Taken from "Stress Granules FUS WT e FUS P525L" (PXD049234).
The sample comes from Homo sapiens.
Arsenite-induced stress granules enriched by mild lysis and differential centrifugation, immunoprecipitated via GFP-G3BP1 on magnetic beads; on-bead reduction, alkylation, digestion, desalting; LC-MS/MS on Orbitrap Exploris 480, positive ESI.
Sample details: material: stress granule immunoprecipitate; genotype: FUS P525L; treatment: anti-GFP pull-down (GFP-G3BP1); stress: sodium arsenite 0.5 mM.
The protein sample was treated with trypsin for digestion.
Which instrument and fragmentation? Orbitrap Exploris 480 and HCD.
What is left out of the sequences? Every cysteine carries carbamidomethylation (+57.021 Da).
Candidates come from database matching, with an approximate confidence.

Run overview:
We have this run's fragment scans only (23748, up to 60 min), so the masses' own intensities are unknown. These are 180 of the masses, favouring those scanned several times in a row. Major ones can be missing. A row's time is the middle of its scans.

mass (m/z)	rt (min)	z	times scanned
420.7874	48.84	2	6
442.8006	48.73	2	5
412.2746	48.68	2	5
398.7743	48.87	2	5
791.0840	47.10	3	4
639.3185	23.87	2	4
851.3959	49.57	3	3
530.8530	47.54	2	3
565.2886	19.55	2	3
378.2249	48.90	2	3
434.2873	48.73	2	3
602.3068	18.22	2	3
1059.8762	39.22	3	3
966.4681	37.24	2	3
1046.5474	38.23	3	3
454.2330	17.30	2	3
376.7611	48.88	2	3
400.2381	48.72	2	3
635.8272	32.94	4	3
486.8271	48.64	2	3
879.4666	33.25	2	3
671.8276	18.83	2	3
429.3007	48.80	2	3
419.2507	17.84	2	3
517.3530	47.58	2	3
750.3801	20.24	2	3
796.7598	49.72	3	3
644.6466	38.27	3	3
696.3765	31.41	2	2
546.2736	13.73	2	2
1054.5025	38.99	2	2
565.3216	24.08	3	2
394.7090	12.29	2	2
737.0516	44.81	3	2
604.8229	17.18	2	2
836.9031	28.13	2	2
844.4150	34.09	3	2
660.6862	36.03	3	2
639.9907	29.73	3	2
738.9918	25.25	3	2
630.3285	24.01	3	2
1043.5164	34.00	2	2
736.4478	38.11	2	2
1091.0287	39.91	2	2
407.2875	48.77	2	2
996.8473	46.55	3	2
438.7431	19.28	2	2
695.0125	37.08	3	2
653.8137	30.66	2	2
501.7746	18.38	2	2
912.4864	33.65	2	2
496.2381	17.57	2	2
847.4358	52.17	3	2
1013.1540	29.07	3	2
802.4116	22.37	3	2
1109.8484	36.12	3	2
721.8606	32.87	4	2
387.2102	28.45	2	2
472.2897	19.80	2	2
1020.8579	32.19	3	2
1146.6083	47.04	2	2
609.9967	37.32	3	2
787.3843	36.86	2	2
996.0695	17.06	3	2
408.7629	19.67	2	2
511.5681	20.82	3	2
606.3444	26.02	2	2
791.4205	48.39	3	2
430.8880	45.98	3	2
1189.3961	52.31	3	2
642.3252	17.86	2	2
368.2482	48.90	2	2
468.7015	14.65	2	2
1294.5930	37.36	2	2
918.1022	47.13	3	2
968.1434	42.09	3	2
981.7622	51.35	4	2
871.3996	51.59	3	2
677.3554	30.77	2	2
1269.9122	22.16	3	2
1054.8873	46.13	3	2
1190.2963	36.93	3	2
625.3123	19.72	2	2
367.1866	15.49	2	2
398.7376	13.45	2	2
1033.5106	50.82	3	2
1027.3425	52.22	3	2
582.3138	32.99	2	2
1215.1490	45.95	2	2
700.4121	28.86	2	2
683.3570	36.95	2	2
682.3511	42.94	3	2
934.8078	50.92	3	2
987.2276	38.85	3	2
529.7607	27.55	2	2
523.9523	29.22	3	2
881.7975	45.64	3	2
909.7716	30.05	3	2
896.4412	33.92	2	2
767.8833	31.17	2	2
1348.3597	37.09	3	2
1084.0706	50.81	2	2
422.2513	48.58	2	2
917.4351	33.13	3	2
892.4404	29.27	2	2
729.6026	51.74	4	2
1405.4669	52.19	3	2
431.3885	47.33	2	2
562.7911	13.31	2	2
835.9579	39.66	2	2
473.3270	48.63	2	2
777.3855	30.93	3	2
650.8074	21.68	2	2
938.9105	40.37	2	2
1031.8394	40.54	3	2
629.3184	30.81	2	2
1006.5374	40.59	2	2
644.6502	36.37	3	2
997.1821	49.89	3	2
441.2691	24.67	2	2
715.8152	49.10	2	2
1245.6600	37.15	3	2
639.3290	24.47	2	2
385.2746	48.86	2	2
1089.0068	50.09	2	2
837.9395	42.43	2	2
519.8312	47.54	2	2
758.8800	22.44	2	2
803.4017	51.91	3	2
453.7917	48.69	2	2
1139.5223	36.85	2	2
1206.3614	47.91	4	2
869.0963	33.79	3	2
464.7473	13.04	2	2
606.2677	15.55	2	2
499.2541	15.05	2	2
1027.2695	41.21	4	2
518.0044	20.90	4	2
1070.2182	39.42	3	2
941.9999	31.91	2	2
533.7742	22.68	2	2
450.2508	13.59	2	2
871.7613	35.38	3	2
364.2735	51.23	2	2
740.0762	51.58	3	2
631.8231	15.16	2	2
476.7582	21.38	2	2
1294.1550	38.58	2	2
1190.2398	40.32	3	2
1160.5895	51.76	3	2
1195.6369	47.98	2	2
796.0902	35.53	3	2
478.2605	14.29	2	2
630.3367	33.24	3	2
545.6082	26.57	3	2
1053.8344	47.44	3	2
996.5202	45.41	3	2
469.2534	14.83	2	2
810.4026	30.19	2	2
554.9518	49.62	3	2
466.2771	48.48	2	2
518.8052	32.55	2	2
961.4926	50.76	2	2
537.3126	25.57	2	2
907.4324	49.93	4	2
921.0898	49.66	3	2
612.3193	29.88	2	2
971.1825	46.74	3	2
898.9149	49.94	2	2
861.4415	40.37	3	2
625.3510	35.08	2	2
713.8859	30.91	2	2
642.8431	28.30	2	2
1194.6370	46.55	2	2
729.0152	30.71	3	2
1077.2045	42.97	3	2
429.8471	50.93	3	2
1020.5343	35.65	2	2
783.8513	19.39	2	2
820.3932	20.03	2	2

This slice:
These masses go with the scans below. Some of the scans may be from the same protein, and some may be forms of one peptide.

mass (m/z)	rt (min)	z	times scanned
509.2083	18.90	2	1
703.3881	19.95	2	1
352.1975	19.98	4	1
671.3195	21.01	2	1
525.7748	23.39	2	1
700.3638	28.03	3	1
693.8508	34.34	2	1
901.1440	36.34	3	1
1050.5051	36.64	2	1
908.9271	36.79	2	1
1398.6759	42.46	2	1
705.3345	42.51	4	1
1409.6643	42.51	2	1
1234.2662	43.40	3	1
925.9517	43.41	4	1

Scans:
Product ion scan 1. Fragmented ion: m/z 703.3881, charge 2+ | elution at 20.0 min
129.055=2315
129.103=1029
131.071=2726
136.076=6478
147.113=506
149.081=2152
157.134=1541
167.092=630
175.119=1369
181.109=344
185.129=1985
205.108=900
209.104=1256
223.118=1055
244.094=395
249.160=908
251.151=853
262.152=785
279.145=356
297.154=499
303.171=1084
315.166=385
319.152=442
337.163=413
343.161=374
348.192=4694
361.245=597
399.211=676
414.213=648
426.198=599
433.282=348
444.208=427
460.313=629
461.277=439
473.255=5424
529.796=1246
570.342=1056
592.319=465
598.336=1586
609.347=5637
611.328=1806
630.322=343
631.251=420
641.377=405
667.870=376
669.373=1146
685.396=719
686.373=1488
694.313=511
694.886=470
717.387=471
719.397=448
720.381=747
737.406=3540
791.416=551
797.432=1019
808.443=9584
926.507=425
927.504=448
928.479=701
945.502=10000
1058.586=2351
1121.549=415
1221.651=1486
Top candidate: ALYIHAQPLHSR
Reliability: 0.99
Lower-ranked matches: -
Source protein: Caspase recruitment domain-containing protein 19 (CARD19, Q96LW7)
Matched peaks:
| m/z | ion |
|---|---|
| 136.08 | immonium Y |
| 157.13 | a2 |
| 175.12 | y1 |
| 181.11 | int(HA-CO) |
| 185.13 | b2 |
| 209.10 | int(HA) |
| 251.15 | int(IH) |
| 262.15 | y2 |
| 297.15 | int(AQP) |
| 337.16 | int(HAQ) |
| 348.19 | b3 |
| 399.21 | y3 |
| 414.21 | int(YIH) |
| 433.28 | a4 |
| 461.28 | b4 |
| 473.26 | y8 2+ |
| 529.80 | y9 2+ |
| 570.34 | a5 |
| 592.32 | y5-NH3 |
| 598.34 | b5 |
| 609.35 | y5 |
| 611.33 | y10 2+ |
| 641.38 | a6 |
| 667.87 | y11 2+ |
| 669.37 | b6 |
| 719.40 | y6-H2O |
| 720.38 | y6-NH3 |
| 737.41 | y6 |
| 791.42 | y7-NH3 |
| 797.43 | b7 |
| 808.44 | y7 |
| 928.48 | y8-NH3 |
| 945.50 | y8 |
| 1058.59 | y9 |
| 1221.65 | y10 |

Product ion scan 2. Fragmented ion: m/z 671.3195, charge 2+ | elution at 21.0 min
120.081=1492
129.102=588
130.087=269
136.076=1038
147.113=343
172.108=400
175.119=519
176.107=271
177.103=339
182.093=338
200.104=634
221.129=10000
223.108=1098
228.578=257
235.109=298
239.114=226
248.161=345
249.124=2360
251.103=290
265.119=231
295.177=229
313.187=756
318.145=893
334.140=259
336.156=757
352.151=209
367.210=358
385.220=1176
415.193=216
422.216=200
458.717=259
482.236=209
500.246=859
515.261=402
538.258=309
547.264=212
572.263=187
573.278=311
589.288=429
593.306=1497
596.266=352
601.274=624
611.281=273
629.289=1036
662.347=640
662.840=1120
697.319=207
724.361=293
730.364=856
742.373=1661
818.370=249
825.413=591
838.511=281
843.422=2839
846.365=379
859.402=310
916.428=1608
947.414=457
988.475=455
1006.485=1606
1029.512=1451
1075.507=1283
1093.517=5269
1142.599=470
Top candidate: TFSYTLEDHTK
Reliability: 0.99
Lower-ranked matches: -
Source protein: Kelch-like ECH-associated protein 1 (KEAP1, Q14145)
Matched peaks:
| m/z | ion |
|---|---|
| 120.08 | immonium F |
| 129.10 | y1-H2O |
| 130.09 | y1-NH3 |
| 136.08 | immonium Y |
| 147.11 | y1 |
| 221.13 | a2 |
| 223.11 | int(SY-CO) |
| 235.11 | int(FS) |
| 239.11 | int(HT) |
| 248.16 | y2 |
| 249.12 | b2 |
| 251.10 | int(SY) |
| 265.12 | int(YT) |
| 318.15 | b3-H2O |
| 334.14 | int(SYT-H2O) |
| 336.16 | b3 |
| 352.15 | int(SYT) |
| 367.21 | y3-H2O |
| 385.22 | y3 |
| 422.22 | y7 2+ |
| 482.24 | y4-H2O |
| 500.25 | y4 |
| 538.26 | y9-H2O 2+ |
| 547.26 | y9 2+ |
| 611.28 | y5-H2O |
| 629.29 | y5 |
| 724.36 | y6-H2O |
| 742.37 | y6 |
| 825.41 | y7-H2O |
| 843.42 | y7 |
| 988.48 | y8-H2O |
| 1006.49 | y8 |
| 1075.51 | y9-H2O |
| 1093.52 | y9 |

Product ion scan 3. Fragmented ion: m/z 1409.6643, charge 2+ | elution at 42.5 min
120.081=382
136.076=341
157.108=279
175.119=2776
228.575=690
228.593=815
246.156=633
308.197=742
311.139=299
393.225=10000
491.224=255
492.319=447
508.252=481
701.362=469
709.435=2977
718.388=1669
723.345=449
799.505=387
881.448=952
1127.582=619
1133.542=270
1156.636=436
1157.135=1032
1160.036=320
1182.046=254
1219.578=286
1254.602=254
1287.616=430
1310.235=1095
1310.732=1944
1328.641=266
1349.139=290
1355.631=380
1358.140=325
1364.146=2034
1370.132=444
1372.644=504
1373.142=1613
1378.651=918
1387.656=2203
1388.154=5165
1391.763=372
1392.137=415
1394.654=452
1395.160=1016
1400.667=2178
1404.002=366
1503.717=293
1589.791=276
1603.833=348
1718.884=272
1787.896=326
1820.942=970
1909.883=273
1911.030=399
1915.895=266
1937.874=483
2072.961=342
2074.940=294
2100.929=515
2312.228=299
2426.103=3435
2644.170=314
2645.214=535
Top candidate: none found

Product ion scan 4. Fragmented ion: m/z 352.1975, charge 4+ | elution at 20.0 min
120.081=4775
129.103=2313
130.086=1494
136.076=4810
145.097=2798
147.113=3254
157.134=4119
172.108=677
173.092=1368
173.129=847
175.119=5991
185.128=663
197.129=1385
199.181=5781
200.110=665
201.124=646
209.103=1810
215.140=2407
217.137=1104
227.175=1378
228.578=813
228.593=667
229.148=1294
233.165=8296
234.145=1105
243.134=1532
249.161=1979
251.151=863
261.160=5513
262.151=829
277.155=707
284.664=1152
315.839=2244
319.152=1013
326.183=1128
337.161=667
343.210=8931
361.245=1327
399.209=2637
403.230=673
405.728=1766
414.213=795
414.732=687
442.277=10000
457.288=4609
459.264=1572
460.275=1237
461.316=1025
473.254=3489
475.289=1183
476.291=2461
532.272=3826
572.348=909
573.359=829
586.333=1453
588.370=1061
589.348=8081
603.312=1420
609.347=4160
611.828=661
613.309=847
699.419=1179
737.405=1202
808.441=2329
Same neutral mass as scan 1, at another charge and at about the same time. Recurring here: that scan's b2, y1, y2, y3, y5, y6, y7 and y8 2+.
Top candidate: ALYIHAQPLHSR
Reliability: 0.99
Lower-ranked matches: -
Source protein: Caspase recruitment domain-containing protein 19 (CARD19, Q96LW7)
Matched peaks:
| m/z | ion |
|---|---|
| 136.08 | immonium Y |
| 157.13 | a2 |
| 175.12 | y1 |
| 185.13 | b2 |
| 200.11 | y3 2+ |
| 262.15 | y2 |
| 315.84 | y8 3+ |
| 326.18 | b6-H2O 2+ |
| 337.16 | int(HAQ) |
| 399.21 | y3 |
| 414.21 | int(YIH) |
| 473.25 | y8 2+ |
| 609.35 | y5 |
| 737.41 | y6 |
| 808.44 | y7 |

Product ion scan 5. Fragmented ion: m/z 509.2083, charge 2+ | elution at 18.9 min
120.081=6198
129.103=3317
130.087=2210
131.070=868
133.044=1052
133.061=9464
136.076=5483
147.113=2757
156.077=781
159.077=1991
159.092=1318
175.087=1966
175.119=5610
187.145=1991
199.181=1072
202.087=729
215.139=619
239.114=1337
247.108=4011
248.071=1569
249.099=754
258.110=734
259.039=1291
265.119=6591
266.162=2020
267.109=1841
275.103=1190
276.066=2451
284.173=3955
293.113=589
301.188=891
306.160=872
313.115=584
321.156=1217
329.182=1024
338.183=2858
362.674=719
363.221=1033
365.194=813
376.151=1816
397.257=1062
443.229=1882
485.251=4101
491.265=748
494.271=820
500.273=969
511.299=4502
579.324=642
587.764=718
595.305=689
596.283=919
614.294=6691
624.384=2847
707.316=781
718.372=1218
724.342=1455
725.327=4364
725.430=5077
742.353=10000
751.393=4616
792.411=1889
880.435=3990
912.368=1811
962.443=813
Top candidate: DCQEFYR
Reliability: 0.99
Lower-ranked matches: -
Source protein: Caspase recruitment domain-containing protein 19 (CARD19, Q96LW7)
Matched peaks:
| m/z | ion |
|---|---|
| 120.08 | immonium F |
| 133.04 | immonium C(cam) |
| 136.08 | immonium Y |
| 175.12 | y1 |
| 248.07 | a2 |
| 276.07 | b2 |
| 321.16 | y2-NH3 |
| 338.18 | y2 |
| 362.67 | y5-H2O 2+ |
| 485.25 | y3 |
| 596.28 | y4-H2O |
| 614.29 | y4 |
| 724.34 | y5-H2O |
| 725.33 | y5-NH3 |
| 742.35 | y5 |

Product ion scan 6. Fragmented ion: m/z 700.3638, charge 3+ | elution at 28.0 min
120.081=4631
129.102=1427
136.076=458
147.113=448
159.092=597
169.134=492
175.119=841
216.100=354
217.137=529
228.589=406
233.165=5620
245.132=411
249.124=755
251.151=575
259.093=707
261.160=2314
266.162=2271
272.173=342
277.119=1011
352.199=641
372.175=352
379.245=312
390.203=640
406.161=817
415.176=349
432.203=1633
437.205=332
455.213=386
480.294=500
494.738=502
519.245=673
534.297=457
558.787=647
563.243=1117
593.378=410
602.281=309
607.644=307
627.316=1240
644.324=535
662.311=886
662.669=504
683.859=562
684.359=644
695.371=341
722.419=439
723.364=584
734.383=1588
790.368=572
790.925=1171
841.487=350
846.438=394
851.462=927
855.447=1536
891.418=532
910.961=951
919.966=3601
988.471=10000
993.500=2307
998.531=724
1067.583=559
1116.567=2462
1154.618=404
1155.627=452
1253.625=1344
Top candidate: IFEELTLHKPTQVMPCR
Reliability: 0.99
Lower-ranked matches: -
Source protein: Kelch-like ECH-associated protein 1 (KEAP1, Q14145)
Matched peaks:
| m/z | ion |
|---|---|
| 120.08 | immonium F |
| 175.12 | y1 |
| 233.17 | a2 |
| 249.12 | int(FE-CO) |
| 251.15 | int(LH) |
| 259.09 | int(EE) |
| 261.16 | b2 |
| 266.16 | int(HK) |
| 277.12 | int(FE) |
| 352.20 | int(TLH) |
| 372.18 | int(EEL) |
| 379.25 | int(LHK) |
| 390.20 | b3 |
| 406.16 | int(FEE) |
| 415.18 | y3-NH3 |
| 432.20 | y3 |
| 437.21 | y7-H2O 2+ |
| 480.29 | int(TLHK) |
| 494.74 | y8 2+ |
| 519.25 | b4 |
| 558.79 | y9 2+ |
| 563.24 | y4 |
| 627.32 | y10 2+ |
| 662.31 | y5 |
| 662.67 | y16 3+ |
| 683.86 | y11 2+ |
| 684.36 | y11 2+ 13C |
| 734.38 | y12 2+ |
| 790.37 | y6 |
| 790.93 | y13 2+ |
| 846.44 | y14-H2O 2+ |
| 855.45 | y14 2+ |
| 891.42 | y7 |
| 910.96 | y15-H2O 2+ |
| 919.97 | y15 2+ |
| 988.47 | y8 |
| 993.50 | y16 2+ |
| 1116.57 | y9 |
| 1253.63 | y10 |

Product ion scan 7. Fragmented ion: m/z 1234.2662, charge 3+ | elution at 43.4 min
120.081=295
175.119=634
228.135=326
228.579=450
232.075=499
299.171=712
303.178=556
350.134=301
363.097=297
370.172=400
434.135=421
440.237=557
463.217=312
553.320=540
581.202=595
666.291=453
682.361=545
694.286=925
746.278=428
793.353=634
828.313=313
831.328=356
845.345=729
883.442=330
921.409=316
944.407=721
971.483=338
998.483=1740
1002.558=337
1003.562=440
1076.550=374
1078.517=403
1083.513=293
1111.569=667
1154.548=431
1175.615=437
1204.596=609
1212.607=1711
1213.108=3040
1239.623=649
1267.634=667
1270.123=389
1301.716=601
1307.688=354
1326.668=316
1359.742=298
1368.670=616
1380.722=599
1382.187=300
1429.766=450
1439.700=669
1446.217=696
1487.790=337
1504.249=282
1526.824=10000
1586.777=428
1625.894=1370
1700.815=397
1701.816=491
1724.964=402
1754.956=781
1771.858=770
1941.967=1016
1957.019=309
Top candidate: ACSDFLVQQLDPSNAIGIANFAEQIGCVELHQR
Reliability: 0.99
Lower-ranked matches: -
Source protein: Kelch-like ECH-associated protein 1 (KEAP1, Q14145)
Matched peaks:
| m/z | ion |
|---|---|
| 120.08 | immonium F |
| 175.12 | y1 |
| 232.08 | b2 |
| 299.17 | int(NAI) |
| 303.18 | y2 |
| 350.13 | int(SDF) |
| 363.10 | int(CSD) |
| 370.17 | int(PSNA) |
| 434.14 | b4 |
| 440.24 | y3 |
| 463.22 | int(SDFL) |
| 553.32 | y4 |
| 581.20 | b5 |
| 666.29 | a6 |
| 682.36 | y5 |
| 694.29 | b6 |
| 793.35 | b7 |
| 921.41 | b8 |
| 971.48 | y17 2+ |
| 998.48 | y8 |
| 1111.57 | y9 |
| 1212.61 | y22 2+ |
| 1213.11 | y22 2+ 13C |
| 1239.62 | y10 |
| 1270.12 | y23 2+ |
| 1326.67 | y24 2+ |
| 1368.67 | y11 |
| 1382.19 | y25-NH3 2+ |
| 1439.70 | y12 |
| 1446.22 | y26-NH3 2+ |
| 1504.25 | y27 2+ |
| 1586.78 | y13 |
| 1700.82 | y14 |
| 1701.82 | y14 13C |
| 1771.86 | y15 |
| 1941.97 | y17 |

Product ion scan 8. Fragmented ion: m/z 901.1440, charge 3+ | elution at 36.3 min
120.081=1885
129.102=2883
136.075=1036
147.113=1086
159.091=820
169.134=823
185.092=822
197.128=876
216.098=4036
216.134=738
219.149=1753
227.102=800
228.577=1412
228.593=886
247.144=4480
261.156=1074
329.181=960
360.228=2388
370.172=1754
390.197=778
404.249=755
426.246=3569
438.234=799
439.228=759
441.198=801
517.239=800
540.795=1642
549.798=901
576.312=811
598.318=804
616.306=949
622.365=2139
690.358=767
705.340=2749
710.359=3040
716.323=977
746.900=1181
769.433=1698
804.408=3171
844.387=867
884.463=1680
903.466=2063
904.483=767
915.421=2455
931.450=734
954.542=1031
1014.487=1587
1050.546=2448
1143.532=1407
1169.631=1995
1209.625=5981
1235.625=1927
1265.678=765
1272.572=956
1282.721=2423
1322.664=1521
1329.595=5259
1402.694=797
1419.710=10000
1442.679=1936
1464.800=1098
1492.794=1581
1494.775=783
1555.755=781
Top candidate: SQLSKPWGITALPSGQFVVTDVEGGK
Reliability: 0.99
Lower-ranked matches: -
Source protein: E3 ubiquitin-protein ligase TRIM32 (TRIM32, Q13049)
Matched peaks:
| m/z | ion |
|---|---|
| 120.08 | immonium F |
| 129.10 | y1-H2O |
| 147.11 | y1 |
| 159.09 | immonium W |
| 185.09 | int(PS) |
| 216.10 | b2 |
| 216.13 | int(SK) |
| 219.15 | int(FV-CO) |
| 247.14 | int(FV) |
| 261.16 | y3 |
| 329.18 | b3 |
| 370.17 | int(PSGQ) |
| 390.20 | y4 |
| 517.24 | int(PSGQF) |
| 540.80 | b10-H2O 2+ |
| 549.80 | b10 2+ |
| 576.31 | b11-H2O 2+ |
| 616.31 | int(PSGQFV) |
| 705.34 | y7 |
| 710.36 | y14 2+ |
| 804.41 | y8 |
| 884.46 | b8 |
| 1050.55 | y10 |
| 1169.63 | b11 |
| 1235.63 | y12 |
| 1265.68 | b12-NH3 |
| 1282.72 | b12 |
| 1322.66 | y13 |
| 1402.69 | y14-NH3 |
| 1419.71 | y14 |

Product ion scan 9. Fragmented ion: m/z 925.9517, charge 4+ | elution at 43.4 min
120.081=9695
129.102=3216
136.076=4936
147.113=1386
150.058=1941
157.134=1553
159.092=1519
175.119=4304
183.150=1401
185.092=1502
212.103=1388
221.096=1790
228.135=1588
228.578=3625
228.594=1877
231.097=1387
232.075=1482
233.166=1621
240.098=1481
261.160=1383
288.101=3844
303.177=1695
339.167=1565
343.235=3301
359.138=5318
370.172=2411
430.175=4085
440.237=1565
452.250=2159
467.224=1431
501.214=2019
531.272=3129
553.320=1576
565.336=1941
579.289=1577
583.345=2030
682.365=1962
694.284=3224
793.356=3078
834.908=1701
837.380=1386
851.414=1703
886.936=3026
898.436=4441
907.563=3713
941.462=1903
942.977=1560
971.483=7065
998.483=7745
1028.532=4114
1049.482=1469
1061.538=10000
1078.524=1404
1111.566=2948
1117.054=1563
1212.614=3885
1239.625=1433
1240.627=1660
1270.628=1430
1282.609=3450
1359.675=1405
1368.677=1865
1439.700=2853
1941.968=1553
The same neutral mass as scan 7, in a different charge state and at about the same time. The peaks in common include scan 7's y8, y9, y10, y11, y12, y17, y17 2+ and y22 2+.
Top candidate: ACSDFLVQQLDPSNAIGIANFAEQIGCVELHQR
Reliability: 0.99
Lower-ranked matches: -
Source protein: Kelch-like ECH-associated protein 1 (KEAP1, Q14145)
Matched peaks:
| m/z | ion |
|---|---|
| 120.08 | immonium F |
| 175.12 | y1 |
| 232.08 | b2 |
| 303.18 | y2 |
| 370.17 | int(PSNA) |
| 440.24 | y3 |
| 553.32 | y4 |
| 682.37 | y5 |
| 694.28 | b6 |
| 793.36 | b7 |
| 941.46 | y7 |
| 942.98 | y16 2+ |
| 971.48 | y17 2+ |
| 998.48 | y8 |
| 1049.48 | b9 |
| 1111.57 | y9 |
| 1212.61 | y22 2+ |
| 1239.63 | y10 |
| 1240.63 | y10 13C |
| 1368.68 | y11 |
| 1439.70 | y12 |
| 1941.97 | y17 |

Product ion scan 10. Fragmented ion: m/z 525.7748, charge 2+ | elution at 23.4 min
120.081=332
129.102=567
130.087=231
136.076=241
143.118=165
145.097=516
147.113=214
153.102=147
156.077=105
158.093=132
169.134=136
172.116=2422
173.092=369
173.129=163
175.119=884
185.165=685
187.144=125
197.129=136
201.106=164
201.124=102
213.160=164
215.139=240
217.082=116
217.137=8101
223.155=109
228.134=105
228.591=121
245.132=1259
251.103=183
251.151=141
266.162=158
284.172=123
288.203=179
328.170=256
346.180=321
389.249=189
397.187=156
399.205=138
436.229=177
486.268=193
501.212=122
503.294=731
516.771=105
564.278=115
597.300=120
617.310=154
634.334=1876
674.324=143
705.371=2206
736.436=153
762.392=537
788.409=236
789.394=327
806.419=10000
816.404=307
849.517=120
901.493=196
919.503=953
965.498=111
Top candidate: MITAMNTIR
Reliability: 0.99
Lower-ranked matches: -
Source protein: Kelch-like ECH-associated protein 1 (KEAP1, Q14145)
Matched peaks:
| m/z | ion |
|---|---|
| 145.10 | int(TA-CO) |
| 158.09 | y1-NH3 |
| 173.09 | int(TA) |
| 175.12 | y1 |
| 187.14 | int(IT-CO) |
| 197.13 | int(IT-H2O) |
| 215.14 | int(IT) |
| 217.14 | a2 |
| 245.13 | b2 |
| 288.20 | y2 |
| 328.17 | b3-H2O |
| 346.18 | b3 |
| 389.25 | y3 |
| 399.21 | b4-H2O |
| 486.27 | y4-NH3 |
| 503.29 | y4 |
| 516.77 | parent-H2O 2+ |
| 617.31 | y5-NH3 |
| 634.33 | y5 |
| 705.37 | y6 |
| 788.41 | y7-H2O |
| 789.39 | y7-NH3 |
| 806.42 | y7 |
| 901.49 | y8-H2O |
| 919.50 | y8 |

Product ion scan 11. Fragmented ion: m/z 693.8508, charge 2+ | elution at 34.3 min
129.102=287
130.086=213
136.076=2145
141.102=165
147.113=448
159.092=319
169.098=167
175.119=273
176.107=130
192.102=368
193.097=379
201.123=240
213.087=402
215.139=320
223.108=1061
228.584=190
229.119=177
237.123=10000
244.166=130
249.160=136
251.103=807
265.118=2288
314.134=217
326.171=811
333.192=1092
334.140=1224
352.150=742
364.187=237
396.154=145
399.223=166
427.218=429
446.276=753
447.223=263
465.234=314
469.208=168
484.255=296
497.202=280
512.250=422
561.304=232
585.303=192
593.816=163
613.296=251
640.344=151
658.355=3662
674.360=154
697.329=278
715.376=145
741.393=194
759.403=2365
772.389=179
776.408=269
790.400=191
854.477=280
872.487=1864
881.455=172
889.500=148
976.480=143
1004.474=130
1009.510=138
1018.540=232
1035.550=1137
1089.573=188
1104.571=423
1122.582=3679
Top candidate: TYSYLTPDLWK
Reliability: 0.99
Lower-ranked matches: -
Source protein: Small ribosomal subunit protein uS5 (RPS2, P15880)
Matched peaks:
| m/z | ion |
|---|---|
| 129.10 | y1-H2O |
| 130.09 | y1-NH3 |
| 136.08 | immonium Y |
| 147.11 | y1 |
| 159.09 | immonium W |
| 201.12 | int(DL-CO) |
| 213.09 | int(PD) |
| 215.14 | int(LT) |
| 223.11 | int(YS-CO) |
| 229.12 | int(DL) |
| 237.12 | a2 |
| 251.10 | int(YS) |
| 265.12 | b2 |
| 314.13 | int(TPD) |
| 326.17 | int(PDL) |
| 333.19 | y2 |
| 334.14 | b3-H2O |
| 352.15 | b3 |
| 364.19 | int(SYL) |
| 427.22 | int(LTPD) |
| 446.28 | y3 |
| 465.23 | int(SYLT) |
| 497.20 | b4-H2O |
| 512.25 | int(PDLW) |
| 561.30 | y4 |
| 640.34 | y5-H2O |
| 658.36 | y5 |
| 741.39 | y6-H2O |
| 759.40 | y6 |
| 854.48 | y7-H2O |
| 872.49 | y7 |
| 1035.55 | y8 |
| 1104.57 | y9-H2O |
| 1122.58 | y9 |

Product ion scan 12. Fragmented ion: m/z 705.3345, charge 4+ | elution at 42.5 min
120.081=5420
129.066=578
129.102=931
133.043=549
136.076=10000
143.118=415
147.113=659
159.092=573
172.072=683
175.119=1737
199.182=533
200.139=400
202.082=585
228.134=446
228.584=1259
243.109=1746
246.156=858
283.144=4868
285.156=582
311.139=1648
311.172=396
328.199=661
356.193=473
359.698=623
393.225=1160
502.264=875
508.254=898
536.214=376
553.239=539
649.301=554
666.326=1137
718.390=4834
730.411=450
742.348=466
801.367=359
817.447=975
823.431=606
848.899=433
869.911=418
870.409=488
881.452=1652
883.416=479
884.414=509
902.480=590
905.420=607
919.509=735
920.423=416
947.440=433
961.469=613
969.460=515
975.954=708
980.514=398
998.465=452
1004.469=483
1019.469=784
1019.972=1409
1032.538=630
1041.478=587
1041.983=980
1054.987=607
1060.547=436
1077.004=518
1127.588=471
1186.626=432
Top candidate: no reliable match

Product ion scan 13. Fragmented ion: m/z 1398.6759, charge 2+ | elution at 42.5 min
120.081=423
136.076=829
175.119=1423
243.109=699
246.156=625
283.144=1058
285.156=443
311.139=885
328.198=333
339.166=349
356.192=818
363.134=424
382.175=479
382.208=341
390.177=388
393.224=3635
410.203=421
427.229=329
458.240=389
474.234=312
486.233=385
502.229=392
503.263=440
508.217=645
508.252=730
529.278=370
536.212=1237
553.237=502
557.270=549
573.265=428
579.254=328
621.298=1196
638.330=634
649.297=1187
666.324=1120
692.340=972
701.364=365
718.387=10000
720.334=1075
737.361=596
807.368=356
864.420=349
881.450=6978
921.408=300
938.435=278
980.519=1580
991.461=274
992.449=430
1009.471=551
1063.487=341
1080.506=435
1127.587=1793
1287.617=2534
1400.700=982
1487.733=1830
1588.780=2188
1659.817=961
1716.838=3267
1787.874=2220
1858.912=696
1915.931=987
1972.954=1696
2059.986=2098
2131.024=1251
Top candidate: YFAGNLASGGAAGATSLCFVYPLDFAR
Reliability: 0.99
Lower-ranked matches: -
Source protein: ADP/ATP translocase 2 (SLC25A5, P05141) (or a close relative)
Matched peaks:
| m/z | ion |
|---|---|
| 120.08 | immonium F |
| 136.08 | immonium Y |
| 175.12 | y1 |
| 243.11 | int(AGN) |
| 246.16 | y2 |
| 283.14 | a2 |
| 285.16 | int(GNL) |
| 311.14 | b2 |
| 356.19 | int(AGNL) |
| 382.18 | b3 |
| 390.18 | int(FAGN) |
| 393.22 | y3 |
| 508.25 | y4 |
| 536.21 | b5-NH3 |
| 553.24 | b5 |
| 638.33 | a6 |
| 649.30 | b6-NH3 |
| 666.32 | b6 |
| 701.36 | y6-NH3 |
| 718.39 | y6 |
| 720.33 | b7-NH3 |
| 737.36 | b7 |
| 807.37 | b8-NH3 |
| 864.42 | y7-NH3 |
| 881.45 | y7 |
| 921.41 | b10-NH3 |
| 938.44 | b10 |
| 980.52 | y8 |
| 991.46 | b11-H2O |
| 992.45 | b11-NH3 |
| 1009.47 | b11 |
| 1063.49 | b12-NH3 |
| 1080.51 | b12 |
| 1127.59 | y9 |
| 1287.62 | y10 |
| 1400.70 | y11 |
| 1487.73 | y12 |
| 1588.78 | y13 |
| 1659.82 | y14 |
| 1716.84 | y15 |
| 1787.87 | y16 |
| 1858.91 | y17 |
| 1972.95 | y19 |
| 2059.99 | y20 |
| 2131.02 | y21 |

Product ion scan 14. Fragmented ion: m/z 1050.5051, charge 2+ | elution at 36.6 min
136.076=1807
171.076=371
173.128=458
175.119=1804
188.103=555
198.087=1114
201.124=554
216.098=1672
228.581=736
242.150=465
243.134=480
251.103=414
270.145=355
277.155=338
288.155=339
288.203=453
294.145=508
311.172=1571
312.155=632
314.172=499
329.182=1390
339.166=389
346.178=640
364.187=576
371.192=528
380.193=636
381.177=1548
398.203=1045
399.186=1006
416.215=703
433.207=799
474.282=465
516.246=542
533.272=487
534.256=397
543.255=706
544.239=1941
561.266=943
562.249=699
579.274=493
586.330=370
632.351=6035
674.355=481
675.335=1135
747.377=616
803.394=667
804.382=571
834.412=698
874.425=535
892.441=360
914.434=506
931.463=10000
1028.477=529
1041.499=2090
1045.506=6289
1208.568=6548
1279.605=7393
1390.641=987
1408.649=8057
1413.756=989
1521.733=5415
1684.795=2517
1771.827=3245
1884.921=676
Top candidate: QSLSYLEAYNPSDGTWLR
Reliability: 0.99
Lower-ranked matches: -
Source protein: Kelch-like ECH-associated protein 1 (KEAP1, Q14145)
Matched peaks:
| m/z | ion |
|---|---|
| 136.08 | immonium Y |
| 173.13 | int(SL-CO) |
| 175.12 | y1 |
| 188.10 | a2 |
| 198.09 | b2-H2O |
| 201.12 | int(SL) |
| 216.10 | b2 |
| 243.13 | int(LE) |
| 251.10 | int(SY) |
| 270.15 | int(SLS-H2O) |
| 277.16 | int(YL) |
| 288.16 | int(SLS) |
| 288.20 | y2 |
| 311.17 | b3-H2O |
| 312.16 | b3-NH3 |
| 314.17 | int(LEA) |
| 329.18 | b3 |
| 346.18 | int(LSY-H2O) |
| 364.19 | int(LSY) |
| 398.20 | b4-H2O |
| 399.19 | b4-NH3 |
| 416.22 | b4 |
| 474.28 | y3 |
| 561.27 | b5-H2O |
| 562.25 | b5-NH3 |
| 579.27 | b5 |
| 632.35 | y5 |
| 674.36 | b6-H2O |
| 675.34 | b6-NH3 |
| 747.38 | y6 |
| 803.39 | b7-H2O |
| 804.38 | b7-NH3 |
| 834.41 | y7 |
| 874.43 | b8-H2O |
| 892.44 | b8 |
| 914.43 | y8-NH3 |
| 931.46 | y8 |
| 1028.48 | y9-NH3 |
| 1041.50 | parent-H2O 2+ |
| 1045.51 | y9 |
| 1208.57 | y10 |
| 1279.61 | y11 |
| 1390.64 | y12-H2O |
| 1408.65 | y12 |
| 1521.73 | y13 |
| 1684.80 | y14 |
| 1771.83 | y15 |
| 1884.92 | y16 |

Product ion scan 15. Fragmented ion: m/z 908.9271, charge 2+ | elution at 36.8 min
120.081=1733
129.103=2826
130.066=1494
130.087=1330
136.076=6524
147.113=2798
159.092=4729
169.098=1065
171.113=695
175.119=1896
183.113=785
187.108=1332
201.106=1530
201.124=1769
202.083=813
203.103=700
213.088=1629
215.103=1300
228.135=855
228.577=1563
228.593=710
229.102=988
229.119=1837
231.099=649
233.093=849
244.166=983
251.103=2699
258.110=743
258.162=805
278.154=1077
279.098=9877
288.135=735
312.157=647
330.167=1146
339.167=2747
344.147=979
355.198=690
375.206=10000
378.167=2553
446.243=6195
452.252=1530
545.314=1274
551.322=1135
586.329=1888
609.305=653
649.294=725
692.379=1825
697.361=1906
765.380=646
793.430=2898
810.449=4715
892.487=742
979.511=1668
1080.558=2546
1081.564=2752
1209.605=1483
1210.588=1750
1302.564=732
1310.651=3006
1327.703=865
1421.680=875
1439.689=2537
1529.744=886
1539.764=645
Top candidate: YDVETETWTFVAPMK
Reliability: 0.99
Lower-ranked matches: -
Source protein: Kelch-like ECH-associated protein 1 (KEAP1, Q14145)
Matched peaks:
| m/z | ion |
|---|---|
| 120.08 | immonium F |
| 129.10 | y1-H2O |
| 130.09 | y1-NH3 |
| 136.08 | immonium Y |
| 147.11 | y1 |
| 159.09 | immonium W |
| 169.10 | int(AP) |
| 171.11 | int(VA) |
| 187.11 | int(DV-CO) |
| 201.11 | int(PM-CO) |
| 201.12 | int(VE-CO) |
| 203.10 | int(ET-CO) |
| 213.09 | int(ET-H2O) |
| 215.10 | int(DV) |
| 229.10 | int(PM) |
| 229.12 | int(VE) |
| 231.10 | int(ET) |
| 251.10 | a2 |
| 278.15 | y2 |
| 279.10 | b2 |
| 288.14 | int(TW) |
| 312.16 | int(VET-H2O) |
| 330.17 | int(VET) |
| 344.15 | int(DVE) |
| 375.21 | y3 |
| 378.17 | b3 |
| 446.24 | y4 |
| 545.31 | y5 |
| 692.38 | y6 |
| 793.43 | y7 |
| 979.51 | y8 |
| 1080.56 | y9 |
| 1081.56 | y9 13C |
| 1209.61 | y10 |
| 1310.65 | y11 |
| 1421.68 | y12-H2O |
| 1439.69 | y12 |

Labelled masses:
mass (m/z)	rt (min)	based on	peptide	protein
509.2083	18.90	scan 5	DCQEFYR	CARD19
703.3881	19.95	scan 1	ALYIHAQPLHSR	CARD19
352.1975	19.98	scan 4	ALYIHAQPLHSR	CARD19
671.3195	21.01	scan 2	TFSYTLEDHTK	KEAP1
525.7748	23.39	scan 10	MITAMNTIR	KEAP1
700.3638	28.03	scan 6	IFEELTLHKPTQVMPCR	KEAP1
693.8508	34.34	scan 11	TYSYLTPDLWK	RPS2
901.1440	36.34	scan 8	SQLSKPWGITALPSGQFVVTDVEGGK	TRIM32
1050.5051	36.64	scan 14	QSLSYLEAYNPSDGTWLR	KEAP1
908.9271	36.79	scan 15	YDVETETWTFVAPMK	KEAP1
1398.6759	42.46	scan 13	YFAGNLASGGAAGATSLCFVYPLDFAR	SLC25A5 (or a close relative)
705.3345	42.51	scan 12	unknown	-
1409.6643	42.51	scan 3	unknown	-
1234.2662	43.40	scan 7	ACSDFLVQQLDPSNAIGIANFAEQIGCVELHQR	KEAP1
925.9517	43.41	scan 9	ACSDFLVQQLDPSNAIGIANFAEQIGCVELHQR	KEAP1

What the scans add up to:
- Scans 1, 4 and 5: 2 peptides of Caspase recruitment domain-containing protein 19 (CARD19, Q96LW7). These scans cover residues 76-94 of its 228 residues.
- Scans 2, 6, 7, 9, 10, 14 and 15: 6 peptides of Kelch-like ECH-associated protein 1 (KEAP1, Q14145). These scans cover residues 51-61, 170-202, 304-320, 337-354, 499-507 and 537-551 of its 624 residues.